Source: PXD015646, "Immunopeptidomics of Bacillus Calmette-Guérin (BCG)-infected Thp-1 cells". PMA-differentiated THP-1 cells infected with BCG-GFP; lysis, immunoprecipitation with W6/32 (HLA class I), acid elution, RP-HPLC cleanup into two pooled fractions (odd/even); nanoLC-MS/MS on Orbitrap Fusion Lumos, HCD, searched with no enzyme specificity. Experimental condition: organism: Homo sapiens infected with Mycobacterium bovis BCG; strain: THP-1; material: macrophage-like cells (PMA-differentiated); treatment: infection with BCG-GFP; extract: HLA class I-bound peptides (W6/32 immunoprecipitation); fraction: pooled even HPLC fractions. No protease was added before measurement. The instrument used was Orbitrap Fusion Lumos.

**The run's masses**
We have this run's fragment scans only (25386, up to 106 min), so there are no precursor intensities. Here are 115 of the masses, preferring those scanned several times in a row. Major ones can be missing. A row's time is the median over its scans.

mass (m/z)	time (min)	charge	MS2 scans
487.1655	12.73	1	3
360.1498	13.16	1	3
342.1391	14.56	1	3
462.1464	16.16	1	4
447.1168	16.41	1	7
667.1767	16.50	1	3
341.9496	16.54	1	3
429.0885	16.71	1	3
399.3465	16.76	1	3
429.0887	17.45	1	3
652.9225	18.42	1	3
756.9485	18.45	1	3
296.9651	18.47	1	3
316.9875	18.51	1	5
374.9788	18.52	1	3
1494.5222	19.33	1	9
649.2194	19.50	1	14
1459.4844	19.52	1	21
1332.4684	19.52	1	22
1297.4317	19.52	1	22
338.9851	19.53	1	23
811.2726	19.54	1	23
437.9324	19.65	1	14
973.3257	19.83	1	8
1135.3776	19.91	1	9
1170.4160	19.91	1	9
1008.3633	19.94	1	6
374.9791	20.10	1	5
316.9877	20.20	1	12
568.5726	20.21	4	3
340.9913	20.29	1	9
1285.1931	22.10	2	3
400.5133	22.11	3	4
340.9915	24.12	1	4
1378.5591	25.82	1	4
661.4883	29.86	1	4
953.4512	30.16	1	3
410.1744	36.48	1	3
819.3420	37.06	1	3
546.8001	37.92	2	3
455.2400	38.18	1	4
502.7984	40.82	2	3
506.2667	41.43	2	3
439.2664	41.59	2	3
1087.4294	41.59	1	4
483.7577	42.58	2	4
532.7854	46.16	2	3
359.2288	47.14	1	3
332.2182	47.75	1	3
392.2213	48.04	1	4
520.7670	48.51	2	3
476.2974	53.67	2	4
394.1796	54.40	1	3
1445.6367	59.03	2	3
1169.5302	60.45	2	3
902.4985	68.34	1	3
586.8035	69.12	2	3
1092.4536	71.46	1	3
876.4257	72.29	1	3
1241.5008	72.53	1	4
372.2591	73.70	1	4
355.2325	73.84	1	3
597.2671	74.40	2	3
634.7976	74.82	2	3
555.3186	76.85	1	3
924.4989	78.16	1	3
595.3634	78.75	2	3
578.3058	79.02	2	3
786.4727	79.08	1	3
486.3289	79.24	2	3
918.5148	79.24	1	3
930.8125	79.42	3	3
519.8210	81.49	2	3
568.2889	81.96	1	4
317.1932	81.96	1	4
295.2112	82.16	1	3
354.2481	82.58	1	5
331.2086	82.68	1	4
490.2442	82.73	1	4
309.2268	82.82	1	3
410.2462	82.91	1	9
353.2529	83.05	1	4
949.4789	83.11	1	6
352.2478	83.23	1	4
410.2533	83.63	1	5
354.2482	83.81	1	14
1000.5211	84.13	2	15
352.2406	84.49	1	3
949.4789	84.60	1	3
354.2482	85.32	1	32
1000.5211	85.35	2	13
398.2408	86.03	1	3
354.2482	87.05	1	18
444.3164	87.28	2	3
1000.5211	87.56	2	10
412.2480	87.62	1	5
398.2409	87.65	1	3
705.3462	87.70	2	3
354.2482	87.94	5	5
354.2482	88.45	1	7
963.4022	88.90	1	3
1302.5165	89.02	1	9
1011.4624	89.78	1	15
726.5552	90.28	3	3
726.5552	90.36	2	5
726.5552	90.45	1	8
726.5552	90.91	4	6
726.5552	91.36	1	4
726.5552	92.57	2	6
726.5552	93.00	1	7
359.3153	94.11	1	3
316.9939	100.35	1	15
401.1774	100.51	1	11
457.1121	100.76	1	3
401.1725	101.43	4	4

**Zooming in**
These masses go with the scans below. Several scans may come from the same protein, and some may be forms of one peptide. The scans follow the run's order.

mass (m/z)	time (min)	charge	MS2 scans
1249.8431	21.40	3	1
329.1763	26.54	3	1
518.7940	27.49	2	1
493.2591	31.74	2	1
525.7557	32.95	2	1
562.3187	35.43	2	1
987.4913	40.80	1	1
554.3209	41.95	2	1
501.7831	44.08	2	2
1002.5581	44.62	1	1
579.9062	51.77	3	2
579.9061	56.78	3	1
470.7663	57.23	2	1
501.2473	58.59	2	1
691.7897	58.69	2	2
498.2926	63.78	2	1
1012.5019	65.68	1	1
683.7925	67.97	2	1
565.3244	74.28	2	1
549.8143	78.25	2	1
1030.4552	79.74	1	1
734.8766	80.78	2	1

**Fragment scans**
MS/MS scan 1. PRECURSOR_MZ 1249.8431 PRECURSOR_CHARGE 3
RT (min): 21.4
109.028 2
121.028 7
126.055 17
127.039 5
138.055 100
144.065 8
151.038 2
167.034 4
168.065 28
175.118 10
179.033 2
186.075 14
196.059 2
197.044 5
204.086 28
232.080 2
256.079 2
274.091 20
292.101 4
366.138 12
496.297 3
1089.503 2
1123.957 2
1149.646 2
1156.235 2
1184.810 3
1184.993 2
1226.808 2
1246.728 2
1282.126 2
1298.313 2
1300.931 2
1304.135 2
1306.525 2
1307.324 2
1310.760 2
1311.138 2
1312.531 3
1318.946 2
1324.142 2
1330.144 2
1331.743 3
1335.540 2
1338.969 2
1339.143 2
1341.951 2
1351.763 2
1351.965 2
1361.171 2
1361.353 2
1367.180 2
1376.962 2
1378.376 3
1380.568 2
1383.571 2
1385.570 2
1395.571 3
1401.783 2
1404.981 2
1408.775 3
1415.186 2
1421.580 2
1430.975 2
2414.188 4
Putative peptide: unidentified

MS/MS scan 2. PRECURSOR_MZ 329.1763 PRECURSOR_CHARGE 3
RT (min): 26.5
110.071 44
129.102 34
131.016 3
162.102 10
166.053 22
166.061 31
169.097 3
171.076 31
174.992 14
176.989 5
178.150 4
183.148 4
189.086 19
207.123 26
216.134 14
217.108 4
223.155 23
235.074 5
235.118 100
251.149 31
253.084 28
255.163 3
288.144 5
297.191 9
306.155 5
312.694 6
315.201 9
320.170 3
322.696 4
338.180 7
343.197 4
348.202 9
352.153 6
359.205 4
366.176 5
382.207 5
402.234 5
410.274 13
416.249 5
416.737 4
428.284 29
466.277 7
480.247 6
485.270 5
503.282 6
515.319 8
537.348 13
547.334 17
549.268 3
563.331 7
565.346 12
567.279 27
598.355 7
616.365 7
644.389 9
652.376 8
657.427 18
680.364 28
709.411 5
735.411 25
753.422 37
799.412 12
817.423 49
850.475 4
Putative peptide: APHLSKVSM[Oxidation] (confidence 99%)
From: Rho GTPase-activating protein 18 (ARHGAP18, Q8N392, Homo sapiens)
Interpreted peaks: 110.071 -> imm. H; 166.053 -> y1+; 169.097 -> b2+; 189.086 -> y2-CH4SO+; 235.074 -> y2-H2O+; 253.084 -> y2+; 288.144 -> b3-H2O+; 297.191 -> int SKV-H2O; 306.155 -> b3+; 315.201 -> int SKV; 320.170 -> int HLS-H2O; 338.180 -> int HLS; 348.202 -> int PHL; 352.153 -> y3+; 402.234 -> int SKVS; 416.249 -> y4-CH4SO+; 428.284 -> int LSKV; 466.277 -> int HLSK; 480.247 -> y4+; 503.282 -> y5-CH4SO+; 549.268 -> y5-H2O+; 563.331 -> int PHLSK; 567.279 -> y5+; 616.365 -> y6-CH4SO+; 680.364 -> y6+; 753.422 -> y7-CH4SO+; 799.412 -> y7-H2O+; 817.423 -> y7+; 850.475 -> y8-CH4SO+

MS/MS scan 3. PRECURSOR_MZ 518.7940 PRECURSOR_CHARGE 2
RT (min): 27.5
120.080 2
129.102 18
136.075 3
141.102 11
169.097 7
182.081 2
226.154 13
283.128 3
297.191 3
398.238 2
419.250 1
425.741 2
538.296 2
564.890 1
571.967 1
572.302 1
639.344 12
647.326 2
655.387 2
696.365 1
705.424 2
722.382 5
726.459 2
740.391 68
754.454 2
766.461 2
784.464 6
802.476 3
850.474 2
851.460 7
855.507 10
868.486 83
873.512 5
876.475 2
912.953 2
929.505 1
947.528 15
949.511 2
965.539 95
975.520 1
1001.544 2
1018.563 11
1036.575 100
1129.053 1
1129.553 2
Putative peptide: APKTTRVTY (confidence 99%)
From: Dolichyl-diphosphooligosaccharide--protein glycosyltransferase subunit 2 (RPN2, P04844, Homo sapiens)
Interpreted peaks: 136.075 -> imm. Y; 141.102 -> a2+; 169.097 -> b2+; 182.081 -> y1+; 226.154 -> int PK; 283.128 -> y2+; 297.191 -> b3+; 398.238 -> b4+; 419.250 -> b8-H2O++; 425.741 -> y7-H2O++; 538.296 -> y4+; 639.344 -> y5+; 655.387 -> b6+; 722.382 -> y6-H2O+; 726.459 -> a7+; 740.391 -> y6+; 754.454 -> b7+; 850.474 -> y7-H2O+; 851.460 -> y7-NH3+; 855.507 -> b8+; 868.486 -> y7+; 947.528 -> y8-H2O+; 965.539 -> y8+; 1036.575 -> p+

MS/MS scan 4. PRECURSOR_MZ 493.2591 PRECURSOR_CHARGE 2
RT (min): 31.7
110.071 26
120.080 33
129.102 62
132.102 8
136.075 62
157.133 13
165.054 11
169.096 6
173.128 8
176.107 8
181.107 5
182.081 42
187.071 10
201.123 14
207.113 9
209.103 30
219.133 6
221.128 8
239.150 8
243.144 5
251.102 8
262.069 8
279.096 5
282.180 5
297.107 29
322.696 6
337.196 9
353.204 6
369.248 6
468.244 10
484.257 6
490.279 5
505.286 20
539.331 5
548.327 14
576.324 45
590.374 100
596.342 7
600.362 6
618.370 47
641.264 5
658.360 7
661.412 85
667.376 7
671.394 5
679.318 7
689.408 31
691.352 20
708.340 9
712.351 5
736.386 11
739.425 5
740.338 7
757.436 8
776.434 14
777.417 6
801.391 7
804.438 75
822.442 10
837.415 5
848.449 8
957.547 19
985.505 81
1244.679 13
Putative peptide: HAKPAIADY (confidence 99%)
From: GTP-binding protein 10 (GTPBP10, A4D1E9, Homo sapiens)
Interpreted peaks: 110.071 -> imm. H; 136.075 -> imm. Y; 181.107 -> a2+; 182.081 -> y1+; 209.103 -> b2+; 279.096 -> y2-H2O+; 282.180 -> int PAI; 297.107 -> y2+; 337.196 -> b3+; 468.244 -> int PAIAD; 484.257 -> p-H2O++; 505.286 -> b5+; 590.374 -> a6+; 600.362 -> b6-H2O+; 618.370 -> b6+; 661.412 -> a7+; 671.394 -> b7-H2O+; 689.408 -> b7+; 776.434 -> a8+; 777.417 -> y7+; 804.438 -> b8+; 848.449 -> y8+; 985.505 -> p+

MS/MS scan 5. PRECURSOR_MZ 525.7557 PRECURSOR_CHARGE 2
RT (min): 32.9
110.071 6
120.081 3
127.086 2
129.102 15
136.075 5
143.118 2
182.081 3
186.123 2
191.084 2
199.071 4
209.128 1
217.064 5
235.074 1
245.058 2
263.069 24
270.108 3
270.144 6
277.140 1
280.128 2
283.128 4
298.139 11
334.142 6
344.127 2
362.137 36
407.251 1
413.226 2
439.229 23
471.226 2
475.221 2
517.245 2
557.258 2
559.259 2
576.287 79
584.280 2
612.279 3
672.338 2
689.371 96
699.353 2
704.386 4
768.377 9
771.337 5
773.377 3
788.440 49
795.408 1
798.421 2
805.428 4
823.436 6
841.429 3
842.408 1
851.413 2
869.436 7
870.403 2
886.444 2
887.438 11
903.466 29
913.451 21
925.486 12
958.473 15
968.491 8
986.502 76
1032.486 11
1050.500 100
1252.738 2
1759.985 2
Putative peptide: M[Oxidation]DVLHRTY (confidence 99%)
From: Oxysterol-binding protein-related protein 3 (OSBPL3, Q9H4L5, Homo sapiens)
Interpreted peaks: 110.071 -> imm. H; 136.075 -> imm. Y; 182.081 -> y1+; 199.071 -> b2-CH4SO+; 235.074 -> a2+; 245.058 -> b2-H2O+; 263.069 -> b2+; 283.128 -> y2+; 298.139 -> b3-CH4SO+; 334.142 -> a3+; 344.127 -> b3-H2O+; 362.137 -> b3+; 407.251 -> int LHR; 439.229 -> y3+; 475.221 -> b4+; 517.245 -> p-NH3++; 559.259 -> y4-NH3+; 576.287 -> y4+; 612.279 -> b5+; 672.338 -> y5-NH3+; 689.371 -> y5+; 704.386 -> b6-CH4SO+; 768.377 -> b6+; 788.440 -> y6+; 805.428 -> b7-CH4SO+; 841.429 -> a7+; 851.413 -> b7-H2O+; 869.436 -> b7+; 886.444 -> y7-NH3+; 903.466 -> y7+; 1050.500 -> p+

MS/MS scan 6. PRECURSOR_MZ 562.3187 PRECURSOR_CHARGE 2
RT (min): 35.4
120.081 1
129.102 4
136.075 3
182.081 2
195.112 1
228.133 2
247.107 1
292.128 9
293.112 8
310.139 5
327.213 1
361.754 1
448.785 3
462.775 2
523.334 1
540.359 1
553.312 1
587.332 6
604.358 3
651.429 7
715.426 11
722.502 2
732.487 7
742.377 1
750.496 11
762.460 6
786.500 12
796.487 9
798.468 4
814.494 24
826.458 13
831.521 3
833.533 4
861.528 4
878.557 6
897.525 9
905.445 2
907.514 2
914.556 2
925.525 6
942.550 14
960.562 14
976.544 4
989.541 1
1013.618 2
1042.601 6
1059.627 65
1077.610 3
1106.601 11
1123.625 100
Putative peptide: LGRLM[Oxidation]KVQY (confidence 99%)
From: Vacuolar protein sorting-associated protein 52 homolog (VPS52, Q8N1B4, Homo sapiens)
Interpreted peaks: 136.075 -> imm. Y; 182.081 -> y1+; 292.128 -> y2-H2O+; 293.112 -> y2-NH3+; 310.139 -> y2+; 327.213 -> b3+; 462.775 -> b8-H2O++; 523.334 -> b5-CH4SO+; 553.312 -> p-H2O++; 587.332 -> b5+; 651.429 -> b6-CH4SO+; 715.426 -> b6+; 750.496 -> b7-CH4SO+; 786.500 -> a7+; 796.487 -> b7-H2O+; 814.494 -> b7+; 878.557 -> b8-CH4SO+; 914.556 -> a8+; 925.525 -> b8-NH3+; 942.550 -> b8+; 1123.625 -> p+

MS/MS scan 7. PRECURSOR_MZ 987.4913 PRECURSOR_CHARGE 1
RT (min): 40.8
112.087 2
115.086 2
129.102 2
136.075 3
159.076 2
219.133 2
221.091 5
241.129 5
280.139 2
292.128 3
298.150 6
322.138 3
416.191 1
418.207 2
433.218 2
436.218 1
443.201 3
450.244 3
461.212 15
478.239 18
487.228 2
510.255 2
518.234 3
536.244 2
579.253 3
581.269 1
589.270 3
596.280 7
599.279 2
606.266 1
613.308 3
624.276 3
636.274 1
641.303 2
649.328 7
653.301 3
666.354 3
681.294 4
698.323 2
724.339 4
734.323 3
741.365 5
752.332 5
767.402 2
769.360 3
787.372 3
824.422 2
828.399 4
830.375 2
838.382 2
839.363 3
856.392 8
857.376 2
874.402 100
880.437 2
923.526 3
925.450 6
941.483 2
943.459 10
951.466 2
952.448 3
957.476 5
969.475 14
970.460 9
Putative peptide: YGTRYGASL (confidence 99%)
From: Large ribosomal subunit protein eL43 (RPL37A, P61513, Homo sapiens)
Interpreted peaks: 112.087 -> imm. R-NH3; 136.075 -> imm. Y; 219.133 -> y2+; 221.091 -> b2+; 292.128 -> int YGA; 322.138 -> b3+; 450.244 -> a4+; 461.212 -> b4-NH3+; 478.239 -> b4+; 510.255 -> y5+; 613.308 -> a5+; 624.276 -> b5-NH3+; 641.303 -> b5+; 649.328 -> y6-NH3+; 666.354 -> y6+; 681.294 -> b6-NH3+; 698.323 -> b6+; 741.365 -> a7+; 752.332 -> b7-NH3+; 767.402 -> y7+; 769.360 -> b7+; 824.422 -> y8+; 828.399 -> a8+; 838.382 -> b8-H2O+; 839.363 -> b8-NH3+; 856.392 -> b8+; 969.475 -> p-H2O+; 970.460 -> p-NH3+

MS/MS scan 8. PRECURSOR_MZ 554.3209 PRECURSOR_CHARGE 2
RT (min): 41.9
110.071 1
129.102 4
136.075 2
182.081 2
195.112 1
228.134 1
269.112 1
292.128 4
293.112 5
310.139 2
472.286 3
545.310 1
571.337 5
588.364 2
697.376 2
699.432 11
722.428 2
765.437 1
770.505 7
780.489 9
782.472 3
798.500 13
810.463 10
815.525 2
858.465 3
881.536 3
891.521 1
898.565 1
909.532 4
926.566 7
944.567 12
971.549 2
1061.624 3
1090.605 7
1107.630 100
Compared with scan 6, this peptide measures about 16.00 Da lighter. Recurring here: scan 6's y1+ and y2+. Moved by the same mass: scan 6's b5+ to 571.337, b6+ to 699.432, b7+ to 798.500, b8+ to 926.566.
Putative peptide: LGRLMKVQY (confidence 99%)
From: Vacuolar protein sorting-associated protein 52 homolog (VPS52, Q8N1B4, Homo sapiens)
Interpreted peaks: 136.075 -> imm. Y; 182.081 -> y1+; 292.128 -> y2-H2O+; 293.112 -> y2-NH3+; 310.139 -> y2+; 545.310 -> p-H2O++; 571.337 -> b5+; 699.432 -> b6+; 770.505 -> a7+; 780.489 -> b7-H2O+; 798.500 -> b7+; 898.565 -> a8+; 909.532 -> b8-NH3+; 926.566 -> b8+; 1107.630 -> p+

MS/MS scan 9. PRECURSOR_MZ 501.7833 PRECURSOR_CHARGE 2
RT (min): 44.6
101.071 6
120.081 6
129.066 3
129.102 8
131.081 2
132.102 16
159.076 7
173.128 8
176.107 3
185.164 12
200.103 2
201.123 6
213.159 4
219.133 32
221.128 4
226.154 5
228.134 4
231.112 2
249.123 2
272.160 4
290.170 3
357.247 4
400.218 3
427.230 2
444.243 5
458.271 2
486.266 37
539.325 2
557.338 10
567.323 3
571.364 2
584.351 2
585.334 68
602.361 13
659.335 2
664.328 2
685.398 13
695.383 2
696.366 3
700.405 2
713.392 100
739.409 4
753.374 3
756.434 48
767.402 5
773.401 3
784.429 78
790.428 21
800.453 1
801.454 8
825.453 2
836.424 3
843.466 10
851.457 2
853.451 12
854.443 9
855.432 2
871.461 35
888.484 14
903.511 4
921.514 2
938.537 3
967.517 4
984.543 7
Putative peptide: RLSEVQASL (confidence 99%)
From: DnaJ homolog subfamily B member 12 (DNAJB12, Q9NXW2, Homo sapiens)
Interpreted peaks: 101.071 -> imm. Q; 131.081 -> int AS-CO; 132.102 -> y1+; 159.076 -> int AS; 200.103 -> int QA; 201.123 -> y2-H2O+; 219.133 -> y2+; 228.134 -> int VQ; 272.160 -> y3-H2O+; 290.170 -> y3+; 400.218 -> y4-H2O+; 427.230 -> b8-H2O++; 458.271 -> a4+; 486.266 -> b4+; 557.338 -> a5+; 567.323 -> b5-H2O+; 585.334 -> b5+; 685.398 -> a6+; 695.383 -> b6-H2O+; 696.366 -> b6-NH3+; 713.392 -> b6+; 756.434 -> a7+; 767.402 -> b7-NH3+; 784.429 -> b7+; 843.466 -> a8+; 853.451 -> b8-H2O+; 871.461 -> b8+

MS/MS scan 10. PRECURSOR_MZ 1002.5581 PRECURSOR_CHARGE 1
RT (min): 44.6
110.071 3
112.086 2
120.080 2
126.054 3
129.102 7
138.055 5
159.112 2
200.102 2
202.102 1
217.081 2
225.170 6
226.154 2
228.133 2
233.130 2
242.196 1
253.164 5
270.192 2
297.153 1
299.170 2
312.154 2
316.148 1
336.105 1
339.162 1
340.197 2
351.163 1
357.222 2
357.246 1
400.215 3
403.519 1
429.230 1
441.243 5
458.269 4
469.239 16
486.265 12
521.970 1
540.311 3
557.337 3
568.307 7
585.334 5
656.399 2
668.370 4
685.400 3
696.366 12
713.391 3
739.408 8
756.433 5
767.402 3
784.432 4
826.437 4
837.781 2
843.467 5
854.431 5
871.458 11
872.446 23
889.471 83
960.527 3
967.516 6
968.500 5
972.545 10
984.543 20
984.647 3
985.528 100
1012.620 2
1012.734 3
Same neutral mass and time as scan 9, whose b4+, b5+, b6+, b7+ and b8+ recur. So this is probably the same peptide, though this scan can't settle it alone.
Putative peptide: not identified

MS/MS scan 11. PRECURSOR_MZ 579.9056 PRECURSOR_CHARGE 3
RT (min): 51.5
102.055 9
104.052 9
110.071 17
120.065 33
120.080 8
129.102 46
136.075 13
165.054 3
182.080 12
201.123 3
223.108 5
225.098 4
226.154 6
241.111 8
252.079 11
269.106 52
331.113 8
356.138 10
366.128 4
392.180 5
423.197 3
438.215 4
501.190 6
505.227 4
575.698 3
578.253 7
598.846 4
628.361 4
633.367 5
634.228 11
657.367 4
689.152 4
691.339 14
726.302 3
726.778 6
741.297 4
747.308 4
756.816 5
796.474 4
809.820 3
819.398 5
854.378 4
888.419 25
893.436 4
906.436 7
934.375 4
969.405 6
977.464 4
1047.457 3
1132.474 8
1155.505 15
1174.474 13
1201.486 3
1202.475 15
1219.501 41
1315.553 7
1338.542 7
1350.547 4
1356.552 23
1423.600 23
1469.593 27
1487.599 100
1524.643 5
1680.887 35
Putative peptide: MHSYDLGM[Oxidation]NHLGDMT (confidence 98%)
From: Cathepsin S (CTSS, P25774, Homo sapiens)
Interpreted peaks: 102.055 -> y1-H2O+; 104.052 -> imm. M; 110.071 -> imm. H; 120.065 -> y1+; 136.075 -> imm. Y; 225.098 -> int HS; 241.111 -> a2+; 269.106 -> b2+; 356.138 -> b3+; 366.128 -> y3+; 392.180 -> int YDL; 423.197 -> int HLGD; 501.190 -> b4-H2O+; 634.228 -> b5+; 726.302 -> y13-H2O++; 747.308 -> b6+; 809.820 -> b14++; 934.375 -> y8+; 1155.505 -> y11-CH4SO+; 1174.474 -> a10+; 1201.486 -> y11-H2O+; 1202.475 -> b10+; 1219.501 -> y11+; 1315.553 -> b11+; 1423.600 -> b13-CH4SO+; 1469.593 -> y13+; 1487.599 -> b13+

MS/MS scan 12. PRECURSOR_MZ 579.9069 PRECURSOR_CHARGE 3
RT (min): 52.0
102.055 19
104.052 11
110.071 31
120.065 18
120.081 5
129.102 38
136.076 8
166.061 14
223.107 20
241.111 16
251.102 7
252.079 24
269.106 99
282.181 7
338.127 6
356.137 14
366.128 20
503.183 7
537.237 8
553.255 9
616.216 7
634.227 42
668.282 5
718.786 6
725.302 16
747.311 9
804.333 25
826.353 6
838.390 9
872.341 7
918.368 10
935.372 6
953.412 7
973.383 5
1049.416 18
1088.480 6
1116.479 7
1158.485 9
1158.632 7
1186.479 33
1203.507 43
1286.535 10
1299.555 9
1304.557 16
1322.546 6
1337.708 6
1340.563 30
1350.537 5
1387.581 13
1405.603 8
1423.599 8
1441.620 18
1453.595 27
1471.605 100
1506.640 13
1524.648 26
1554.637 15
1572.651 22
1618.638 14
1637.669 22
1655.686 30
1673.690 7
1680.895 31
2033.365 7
The same precursor as scan 11. A modification may sit on another residue here, which would move the fragments between the two sites. Shared peaks include scan 11's b2+, b3+, b5+, b6+ and y1+.
Putative peptide: MHSYDLGMNHLGDM[Oxidation]T (confidence 99%)
From: Cathepsin S (CTSS, P25774, Homo sapiens)
Interpreted peaks: 102.055 -> y1-H2O+; 104.052 -> imm. M; 110.071 -> imm. H; 120.065 -> y1+; 136.076 -> imm. Y; 241.111 -> a2+; 251.102 -> b4-H2O++; 269.106 -> b2+; 338.127 -> b3-H2O+; 356.137 -> b3+; 366.128 -> int SYD; 503.183 -> int HSYD; 616.216 -> b5-H2O+; 634.227 -> b5+; 747.311 -> b6+; 804.333 -> b7+; 935.372 -> b8+; 973.383 -> y9-H2O+; 1049.416 -> b9+; 1158.485 -> a10+; 1186.479 -> b10+; 1299.555 -> b11+; 1405.603 -> y13-CH4SO+; 1453.595 -> b13-H2O+; 1471.605 -> b13+; 1554.637 -> b14-CH4SO+; 1618.638 -> b14+

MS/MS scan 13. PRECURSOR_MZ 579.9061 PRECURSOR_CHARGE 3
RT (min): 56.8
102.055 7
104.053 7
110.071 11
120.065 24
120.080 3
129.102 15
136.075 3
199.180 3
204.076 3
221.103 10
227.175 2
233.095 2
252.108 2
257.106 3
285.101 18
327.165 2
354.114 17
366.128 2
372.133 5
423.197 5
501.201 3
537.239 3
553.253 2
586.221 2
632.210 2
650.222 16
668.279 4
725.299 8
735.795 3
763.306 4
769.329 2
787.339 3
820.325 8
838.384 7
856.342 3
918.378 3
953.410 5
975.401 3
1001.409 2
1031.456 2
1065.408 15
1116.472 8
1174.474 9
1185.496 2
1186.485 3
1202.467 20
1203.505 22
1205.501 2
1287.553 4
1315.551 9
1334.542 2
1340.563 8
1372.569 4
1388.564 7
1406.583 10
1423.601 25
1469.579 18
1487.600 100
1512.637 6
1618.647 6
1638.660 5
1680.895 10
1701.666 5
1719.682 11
Same precursor as scan 11, but 5 min later. A modification may sit on another residue here, which would move the fragments between the two sites. The peaks in common include that scan's b10+, b11+, b13+, y1+ and y3+.
Putative peptide: M[Oxidation]HSYDLGMNHLGDMT (confidence 99%)
From: Cathepsin S (CTSS, P25774, Homo sapiens)
Interpreted peaks: 102.055 -> y1-H2O+; 104.053 -> imm. M; 110.071 -> imm. H; 120.065 -> y1+; 136.075 -> imm. Y; 221.103 -> b2-CH4SO+; 233.095 -> y2-H2O+; 252.108 -> int NH; 257.106 -> a2+; 285.101 -> b2+; 366.128 -> y3+; 372.133 -> b3+; 423.197 -> int HLGD; 586.221 -> b5-CH4SO+; 632.210 -> b5-H2O+; 650.222 -> b5+; 735.795 -> b13-NH3++; 763.306 -> b6+; 769.329 -> y7-H2O+; 787.339 -> y7+; 820.325 -> b7+; 918.378 -> y8+; 975.401 -> y9+; 1001.409 -> b9-CH4SO+; 1065.408 -> b9+; 1174.474 -> a10+; 1185.496 -> y11-H2O+; 1186.485 -> y11-NH3+; 1202.467 -> b10+; 1203.505 -> y11+; 1287.553 -> a11+; 1315.551 -> b11+; 1372.569 -> b12+; 1423.601 -> b13-CH4SO+; 1469.579 -> b13-H2O+; 1487.600 -> b13+; 1618.647 -> b14+

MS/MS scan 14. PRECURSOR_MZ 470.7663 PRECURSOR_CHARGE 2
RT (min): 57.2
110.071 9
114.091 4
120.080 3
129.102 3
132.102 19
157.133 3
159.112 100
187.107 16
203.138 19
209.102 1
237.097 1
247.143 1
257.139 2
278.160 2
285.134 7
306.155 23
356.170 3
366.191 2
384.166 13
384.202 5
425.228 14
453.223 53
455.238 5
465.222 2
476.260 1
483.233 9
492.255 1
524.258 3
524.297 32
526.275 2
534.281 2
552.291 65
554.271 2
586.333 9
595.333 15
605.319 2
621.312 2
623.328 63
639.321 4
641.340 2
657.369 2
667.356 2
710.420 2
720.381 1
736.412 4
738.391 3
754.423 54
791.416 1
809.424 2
Putative peptide: SVPAHFVAL (confidence 99%)
From: Complement C2 (C2, P06681, Homo sapiens)
Interpreted peaks: 110.071 -> imm. H; 114.091 -> y1-H2O+; 120.080 -> imm. F; 132.102 -> y1+; 159.112 -> a2+; 187.107 -> b2+; 203.138 -> y2+; 209.102 -> int AH; 247.143 -> int FV; 257.139 -> int HF-CO; 285.134 -> int HF; 306.155 -> int PAH; 356.170 -> int AHF; 384.202 -> int HFV; 453.223 -> int PAHF; 455.238 -> int AHFV; 492.255 -> b5+; 552.291 -> int PAHFV; 586.333 -> y5+; 621.312 -> b6-H2O+; 623.328 -> int PAHFVA; 639.321 -> b6+; 657.369 -> y6+; 720.381 -> b7-H2O+; 738.391 -> b7+; 754.423 -> y7+; 791.416 -> b8-H2O+; 809.424 -> b8+

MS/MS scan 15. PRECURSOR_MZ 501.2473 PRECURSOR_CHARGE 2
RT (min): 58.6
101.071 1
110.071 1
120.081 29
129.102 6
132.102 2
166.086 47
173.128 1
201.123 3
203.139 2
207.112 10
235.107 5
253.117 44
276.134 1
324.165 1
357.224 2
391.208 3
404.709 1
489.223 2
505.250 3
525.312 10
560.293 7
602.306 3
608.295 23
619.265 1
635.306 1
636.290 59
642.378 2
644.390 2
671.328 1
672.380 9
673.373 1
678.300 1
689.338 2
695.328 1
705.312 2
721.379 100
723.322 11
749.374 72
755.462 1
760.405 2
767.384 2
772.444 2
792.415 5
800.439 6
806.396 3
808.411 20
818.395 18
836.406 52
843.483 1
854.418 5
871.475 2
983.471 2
Putative peptide: FSRGGMISF (confidence 99%)
From: Phosphomannomutase 1 (PMM1, Q92871, Homo sapiens)
Interpreted peaks: 120.081 -> imm. F; 166.086 -> y1+; 173.128 -> int IS-CO; 201.123 -> int IS; 207.112 -> a2+; 235.107 -> b2+; 253.117 -> y2+; 391.208 -> b3+; 505.250 -> b5+; 608.295 -> a6+; 619.265 -> b6-NH3+; 636.290 -> b6+; 721.379 -> a7+; 749.374 -> b7+; 767.384 -> y7+; 808.411 -> a8+; 818.395 -> b8-H2O+; 836.406 -> b8+; 854.418 -> y8+

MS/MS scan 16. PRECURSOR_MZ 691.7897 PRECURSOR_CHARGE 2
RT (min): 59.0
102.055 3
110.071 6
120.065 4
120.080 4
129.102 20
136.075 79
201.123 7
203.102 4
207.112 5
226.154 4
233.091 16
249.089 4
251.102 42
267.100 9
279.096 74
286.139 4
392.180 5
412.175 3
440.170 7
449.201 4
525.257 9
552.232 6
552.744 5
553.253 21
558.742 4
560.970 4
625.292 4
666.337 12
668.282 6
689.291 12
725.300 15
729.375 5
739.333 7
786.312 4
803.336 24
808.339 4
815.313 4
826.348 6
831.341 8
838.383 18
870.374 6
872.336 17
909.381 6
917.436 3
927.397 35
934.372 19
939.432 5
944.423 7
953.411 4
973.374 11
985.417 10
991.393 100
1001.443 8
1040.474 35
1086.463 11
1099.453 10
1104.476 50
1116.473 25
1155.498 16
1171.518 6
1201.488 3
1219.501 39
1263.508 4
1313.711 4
Against scan 11, the neutral mass is about 355.13 Da lighter. The peaks in common include that scan's y1+, y8+ and y11+. Moved by the same mass: scan 11's b5+ to 279.096 (b2+ here), b6+ to 392.180 (b3+ here).
Putative peptide: YDLGMNHLGDM[Oxidation]T (confidence 99%)
From: Cathepsin S (CTSS, P25774, Homo sapiens)
Interpreted peaks: 102.055 -> y1-H2O+; 110.071 -> imm. H; 120.065 -> y1+; 136.075 -> imm. Y; 203.102 -> y2-CH4SO+; 249.089 -> y2-H2O+; 251.102 -> a2+; 267.100 -> y2+; 279.096 -> b2+; 286.139 -> int DLG; 392.180 -> b3+; 440.170 -> int GMNH; 449.201 -> b4+; 552.232 -> y5+; 552.744 -> y10++; 558.742 -> b10++; 625.292 -> y6-CH4SO+; 689.291 -> y6+; 739.333 -> y7-CH4SO+; 786.312 -> y7-NH3+; 803.336 -> y7+; 831.341 -> b7+; 870.374 -> y8-CH4SO+; 927.397 -> b8-NH3+; 934.372 -> y8+; 944.423 -> b8+; 973.374 -> y9-H2O+; 991.393 -> y9+; 1001.443 -> b9+; 1040.474 -> y10-CH4SO+; 1086.463 -> y10-H2O+; 1099.453 -> b10-NH3+; 1104.476 -> y10+; 1116.473 -> b10+; 1155.498 -> y11-CH4SO+; 1201.488 -> y11-H2O+; 1219.501 -> y11+; 1263.508 -> b11+

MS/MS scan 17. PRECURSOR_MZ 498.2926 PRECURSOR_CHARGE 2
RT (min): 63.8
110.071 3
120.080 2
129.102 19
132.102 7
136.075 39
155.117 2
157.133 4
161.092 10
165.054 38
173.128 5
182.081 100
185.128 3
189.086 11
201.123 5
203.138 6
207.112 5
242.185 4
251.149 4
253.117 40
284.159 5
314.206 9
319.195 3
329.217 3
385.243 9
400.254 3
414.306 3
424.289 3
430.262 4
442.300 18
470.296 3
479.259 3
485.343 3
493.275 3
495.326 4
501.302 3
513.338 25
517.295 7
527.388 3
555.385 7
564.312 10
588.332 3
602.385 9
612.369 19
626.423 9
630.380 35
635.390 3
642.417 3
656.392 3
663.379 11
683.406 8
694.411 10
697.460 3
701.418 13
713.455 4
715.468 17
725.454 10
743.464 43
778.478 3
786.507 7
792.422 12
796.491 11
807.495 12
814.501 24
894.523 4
Putative peptide: TSIKSLLAY (confidence 99%)
From: Myeloid cell nuclear differentiation antigen (MNDA, P41218, Homo sapiens)
Interpreted peaks: 136.075 -> imm. Y; 157.133 -> int LA-CO; 161.092 -> a2+; 173.128 -> int SI-CO; 182.081 -> y1+; 185.128 -> int LA; 189.086 -> b2+; 201.123 -> int SI; 242.185 -> int IK; 253.117 -> y2+; 284.159 -> b3-H2O+; 314.206 -> int SLL; 329.217 -> int SIK; 385.243 -> int SLLA; 430.262 -> b4+; 442.300 -> int IKSL; 517.295 -> b5+; 602.385 -> a6+; 612.369 -> b6-H2O+; 630.380 -> b6+; 694.411 -> y6+; 715.468 -> a7+; 725.454 -> b7-H2O+; 743.464 -> b7+; 786.507 -> a8+; 796.491 -> b8-H2O+; 807.495 -> y7+; 814.501 -> b8+; 894.523 -> y8+

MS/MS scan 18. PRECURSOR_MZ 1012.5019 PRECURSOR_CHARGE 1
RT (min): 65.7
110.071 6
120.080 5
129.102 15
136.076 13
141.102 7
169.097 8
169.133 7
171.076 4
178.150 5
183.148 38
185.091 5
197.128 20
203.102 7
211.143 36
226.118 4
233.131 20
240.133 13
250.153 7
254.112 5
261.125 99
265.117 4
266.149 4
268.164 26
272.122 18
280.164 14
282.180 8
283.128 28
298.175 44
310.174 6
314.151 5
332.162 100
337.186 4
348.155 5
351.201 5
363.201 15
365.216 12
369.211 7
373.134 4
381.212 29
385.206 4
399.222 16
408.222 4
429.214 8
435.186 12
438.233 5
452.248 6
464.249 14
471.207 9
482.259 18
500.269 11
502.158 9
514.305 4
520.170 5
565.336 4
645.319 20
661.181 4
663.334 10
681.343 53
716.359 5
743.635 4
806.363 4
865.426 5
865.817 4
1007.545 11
Putative peptide: M[Oxidation]LAPLSTTY (confidence 99%)
From: Monocarboxylate transporter 1 (SLC16A1, P53985, Homo sapiens)
Interpreted peaks: 136.076 -> imm. Y; 197.128 -> b2-CH4SO+; 233.131 -> a2+; 261.125 -> b2+; 265.117 -> y2-H2O+; 268.164 -> b3-CH4SO+; 280.164 -> int PLS-H2O; 282.180 -> int LAP; 283.128 -> y2+; 298.175 -> int PLS; 332.162 -> b3+; 365.216 -> b4-CH4SO+; 369.211 -> int APLS; 399.222 -> int PLST; 429.214 -> b4+; 471.207 -> y4+; 500.269 -> int PLSTT; 565.336 -> b6-CH4SO+; 663.334 -> y6-H2O+; 681.343 -> y6+

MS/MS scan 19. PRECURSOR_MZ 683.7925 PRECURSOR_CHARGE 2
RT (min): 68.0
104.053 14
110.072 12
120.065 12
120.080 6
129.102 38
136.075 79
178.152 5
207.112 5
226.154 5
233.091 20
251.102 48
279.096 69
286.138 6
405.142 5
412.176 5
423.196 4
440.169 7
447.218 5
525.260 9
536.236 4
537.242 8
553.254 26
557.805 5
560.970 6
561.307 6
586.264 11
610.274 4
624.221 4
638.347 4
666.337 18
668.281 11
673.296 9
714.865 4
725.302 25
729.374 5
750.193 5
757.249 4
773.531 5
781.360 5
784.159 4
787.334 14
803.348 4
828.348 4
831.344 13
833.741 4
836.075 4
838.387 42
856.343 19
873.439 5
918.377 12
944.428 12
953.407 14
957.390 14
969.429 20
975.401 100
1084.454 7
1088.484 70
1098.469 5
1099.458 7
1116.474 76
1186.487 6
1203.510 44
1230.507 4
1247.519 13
Compared with scan 16, this peptide measures about 15.99 Da lighter. Shared peaks include scan 16's b2+, b7+, b8+, b10+ and y1+. Shifted by that mass: that scan's b11+ to 1247.519, y2+ to 251.102, y5+ to 536.236, y6+ to 673.296, y7+ to 787.334.
Putative peptide: YDLGMNHLGDMT (confidence 99%)
From: Cathepsin S (CTSS, P25774, Homo sapiens)
Interpreted peaks: 104.053 -> imm. M; 110.072 -> imm. H; 120.065 -> y1+; 136.075 -> imm. Y; 251.102 -> y2+; 279.096 -> b2+; 286.138 -> int DLG; 405.142 -> y4-H2O+; 423.196 -> int HLGD; 440.169 -> int GMNH; 536.236 -> y5+; 673.296 -> y6+; 787.334 -> y7+; 803.348 -> a7+; 831.344 -> b7+; 918.377 -> y8+; 944.428 -> b8+; 957.390 -> y9-H2O+; 975.401 -> y9+; 1088.484 -> y10+; 1098.469 -> b10-H2O+; 1099.458 -> b10-NH3+; 1116.474 -> b10+; 1186.487 -> y11-NH3+; 1203.510 -> y11+; 1247.519 -> b11+

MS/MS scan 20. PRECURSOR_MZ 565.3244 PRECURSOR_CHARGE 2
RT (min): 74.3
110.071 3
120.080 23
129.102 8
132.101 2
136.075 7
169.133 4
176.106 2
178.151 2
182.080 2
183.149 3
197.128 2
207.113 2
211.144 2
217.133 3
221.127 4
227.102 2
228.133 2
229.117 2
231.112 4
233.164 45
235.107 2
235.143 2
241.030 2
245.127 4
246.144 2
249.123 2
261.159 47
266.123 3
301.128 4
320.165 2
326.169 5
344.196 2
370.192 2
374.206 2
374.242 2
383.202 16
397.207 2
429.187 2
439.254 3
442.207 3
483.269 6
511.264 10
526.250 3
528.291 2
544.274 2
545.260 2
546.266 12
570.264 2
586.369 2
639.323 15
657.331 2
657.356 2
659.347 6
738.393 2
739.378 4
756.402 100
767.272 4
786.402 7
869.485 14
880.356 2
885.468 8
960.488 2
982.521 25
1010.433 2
Putative peptide: FLIPIYHQV (confidence 99%)
From: Acetyl-CoA carboxylase 1 (ACACA, Q13085, Homo sapiens)
Interpreted peaks: 110.071 -> imm. H; 120.080 -> imm. F; 136.075 -> imm. Y; 183.149 -> int IP-CO; 211.144 -> int IP; 228.133 -> y2-H2O+; 229.117 -> y2-NH3+; 233.164 -> a2+; 246.144 -> y2+; 261.159 -> b2+; 266.123 -> int HQ; 301.128 -> int YH; 370.192 -> y6-NH3++; 374.206 -> int PIY; 374.242 -> b3+; 383.202 -> y3+; 429.187 -> int YHQ; 483.269 -> y8-NH3++; 511.264 -> int PIYH; 546.266 -> y4+; 639.323 -> int PIYHQ; 659.347 -> y5+; 739.378 -> y6-NH3+; 756.402 -> y6+; 869.485 -> y7+
Looks chimeric with: FPVEIKSFY/2 at m/z 565.30, with 182.080 -> y1+; 245.127 -> b2+; 344.196 -> b3+; 544.274 -> y4+; 657.356 -> y5+; 786.402 -> y6+; 885.468 -> y7+; 982.521 -> y8+

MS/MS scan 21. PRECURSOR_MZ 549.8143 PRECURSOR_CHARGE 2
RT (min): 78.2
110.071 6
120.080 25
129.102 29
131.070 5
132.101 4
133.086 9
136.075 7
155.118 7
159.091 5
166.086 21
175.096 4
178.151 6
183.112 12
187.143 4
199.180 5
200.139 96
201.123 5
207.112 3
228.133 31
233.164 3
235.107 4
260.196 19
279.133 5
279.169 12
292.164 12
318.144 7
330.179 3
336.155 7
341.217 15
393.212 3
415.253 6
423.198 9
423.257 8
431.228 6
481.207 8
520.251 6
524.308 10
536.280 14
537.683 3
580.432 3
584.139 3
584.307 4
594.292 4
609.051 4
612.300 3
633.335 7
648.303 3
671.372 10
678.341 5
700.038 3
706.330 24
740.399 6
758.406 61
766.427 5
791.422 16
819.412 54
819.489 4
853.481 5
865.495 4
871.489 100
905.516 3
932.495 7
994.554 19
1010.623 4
Putative peptide: NLLSFTYKL (confidence 95%); LNLSFTYLK (confidence 5%)
More than one sequence is compatible with the scan.
From: Centromere protein O (CENPO, Q9BU64, Homo sapiens)
Interpreted peaks, taking the likeliest candidate: 120.080 -> imm. F; 132.101 -> y1+; 136.075 -> imm. Y; 183.112 -> int LS-H2O; 200.139 -> a2+; 201.123 -> int LS; 207.112 -> int SF-CO; 228.133 -> b2+; 235.107 -> int SF; 260.196 -> y2+; 292.164 -> int YK; 318.144 -> int SFT-H2O; 336.155 -> int SFT; 341.217 -> b3+; 393.212 -> int TYK; 423.257 -> y3+; 524.308 -> y4+; 671.372 -> y5+; 740.399 -> y6-H2O+; 758.406 -> y6+; 853.481 -> y7-H2O+; 871.489 -> y7+

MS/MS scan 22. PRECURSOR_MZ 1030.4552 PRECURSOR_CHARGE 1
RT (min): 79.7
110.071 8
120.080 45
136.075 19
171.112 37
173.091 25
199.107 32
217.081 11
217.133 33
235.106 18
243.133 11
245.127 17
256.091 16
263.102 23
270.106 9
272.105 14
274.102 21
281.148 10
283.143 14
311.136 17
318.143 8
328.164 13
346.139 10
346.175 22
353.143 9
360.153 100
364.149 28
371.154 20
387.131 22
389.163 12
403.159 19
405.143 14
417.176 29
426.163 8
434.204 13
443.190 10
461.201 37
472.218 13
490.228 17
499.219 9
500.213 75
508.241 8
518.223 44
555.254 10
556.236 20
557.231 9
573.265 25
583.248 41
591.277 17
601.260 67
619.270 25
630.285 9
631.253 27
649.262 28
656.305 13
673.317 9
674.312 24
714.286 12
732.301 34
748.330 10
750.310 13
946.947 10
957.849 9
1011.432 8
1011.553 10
Putative peptide: TPFDGTMVY (confidence 99%)
From: Dehydrogenase/reductase SDR family member 12 (DHRS12, A0PJE2, Homo sapiens)
Interpreted peaks: 120.080 -> imm. F; 136.075 -> imm. Y; 171.112 -> a2+; 199.107 -> b2+; 256.091 -> int DGT-H2O; 274.102 -> int DGT; 281.148 -> y2+; 346.175 -> b3+; 360.153 -> int PFD; 405.143 -> int DGTM; 417.176 -> int PFDG; 443.190 -> b4-H2O+; 461.201 -> b4+; 490.228 -> a5+; 500.213 -> b5-H2O+; 518.223 -> b5+; 591.277 -> a6+; 601.260 -> b6-H2O+; 619.270 -> b6+; 649.262 -> int PFDGTM; 732.301 -> b7-H2O+; 750.310 -> b7+

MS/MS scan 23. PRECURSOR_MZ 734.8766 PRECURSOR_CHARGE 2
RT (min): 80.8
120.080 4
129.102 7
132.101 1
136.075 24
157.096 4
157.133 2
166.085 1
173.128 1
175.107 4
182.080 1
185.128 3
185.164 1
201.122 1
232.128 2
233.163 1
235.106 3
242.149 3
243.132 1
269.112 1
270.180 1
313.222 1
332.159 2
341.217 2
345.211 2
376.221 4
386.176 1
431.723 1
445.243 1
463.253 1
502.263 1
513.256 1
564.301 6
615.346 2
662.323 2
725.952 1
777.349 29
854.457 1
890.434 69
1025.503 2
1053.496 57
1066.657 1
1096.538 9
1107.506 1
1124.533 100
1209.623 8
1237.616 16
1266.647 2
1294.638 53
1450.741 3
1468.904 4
Putative peptide: RNDYLDIYAIGVG (confidence 99%)
From: Complement C2 (C2, P06681, Homo sapiens)
Interpreted peaks: 136.075 -> imm. Y; 157.096 -> y2-H2O+; 157.133 -> int AI-CO; 175.107 -> y2+; 185.128 -> int AI; 232.128 -> y3+; 235.106 -> int YA; 242.149 -> int AIG; 270.180 -> int IGV; 341.217 -> int AIGV; 345.211 -> y4+; 386.176 -> b3+; 662.323 -> b5+; 777.349 -> b6+; 890.434 -> b7+; 1025.503 -> a8+; 1053.496 -> b8+; 1096.538 -> a9+; 1107.506 -> b9-NH3+; 1124.533 -> b9+; 1209.623 -> a10+; 1237.616 -> b10+; 1266.647 -> a11+; 1294.638 -> b11+

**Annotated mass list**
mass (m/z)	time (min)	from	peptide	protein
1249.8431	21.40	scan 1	not assigned	-
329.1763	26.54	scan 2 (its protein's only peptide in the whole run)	APHLSKVSM[Oxidation]	ARHGAP18 (rests on one peptide)
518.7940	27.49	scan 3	APKTTRVTY	RPN2
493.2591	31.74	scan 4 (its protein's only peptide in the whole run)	HAKPAIADY	GTPBP10 (rests on one peptide)
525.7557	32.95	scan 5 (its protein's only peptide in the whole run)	M[Oxidation]DVLHRTY	OSBPL3 (rests on one peptide)
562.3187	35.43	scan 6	LGRLM[Oxidation]KVQY	VPS52
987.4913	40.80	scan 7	YGTRYGASL	RPL37A
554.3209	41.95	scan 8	LGRLMKVQY	VPS52
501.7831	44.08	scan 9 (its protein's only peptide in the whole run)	RLSEVQASL	DNAJB12 (rests on one peptide)
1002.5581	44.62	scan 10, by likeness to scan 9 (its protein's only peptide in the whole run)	RLSEVQASL	DNAJB12 (rests on one peptide)
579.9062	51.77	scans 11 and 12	MHSYDLGMNHLGDM[Oxidation]T	CTSS
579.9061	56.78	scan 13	M[Oxidation]HSYDLGMNHLGDMT	CTSS
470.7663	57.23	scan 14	SVPAHFVAL	C2
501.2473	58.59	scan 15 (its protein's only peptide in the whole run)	FSRGGMISF	PMM1 (rests on one peptide)
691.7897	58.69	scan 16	YDLGMNHLGDM[Oxidation]T	CTSS
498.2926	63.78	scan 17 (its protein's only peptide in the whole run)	TSIKSLLAY	MNDA (rests on one peptide)
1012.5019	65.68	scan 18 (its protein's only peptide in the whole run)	M[Oxidation]LAPLSTTY	SLC16A1 (rests on one peptide)
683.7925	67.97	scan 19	YDLGMNHLGDMT	CTSS
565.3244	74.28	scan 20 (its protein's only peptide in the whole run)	FLIPIYHQV	ACACA (rests on one peptide)
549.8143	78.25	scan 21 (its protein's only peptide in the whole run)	NLLSFTYKL	CENPO (rests on one peptide)
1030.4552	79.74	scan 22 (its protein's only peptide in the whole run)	TPFDGTMVY	DHRS12 (rests on one peptide)
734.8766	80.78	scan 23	RNDYLDIYAIGVG	C2

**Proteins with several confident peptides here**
- Scans 11, 12, 13, 16 and 19: 2 peptides of Cathepsin S (CTSS, P25774, Homo sapiens). These scans cover residues 70-84 of its 331 residues.
- Scans 14 and 23: 2 peptides of Complement C2 (C2, P06681, Homo sapiens). These scans cover residues 402-414 and 612-620 of its 752 residues.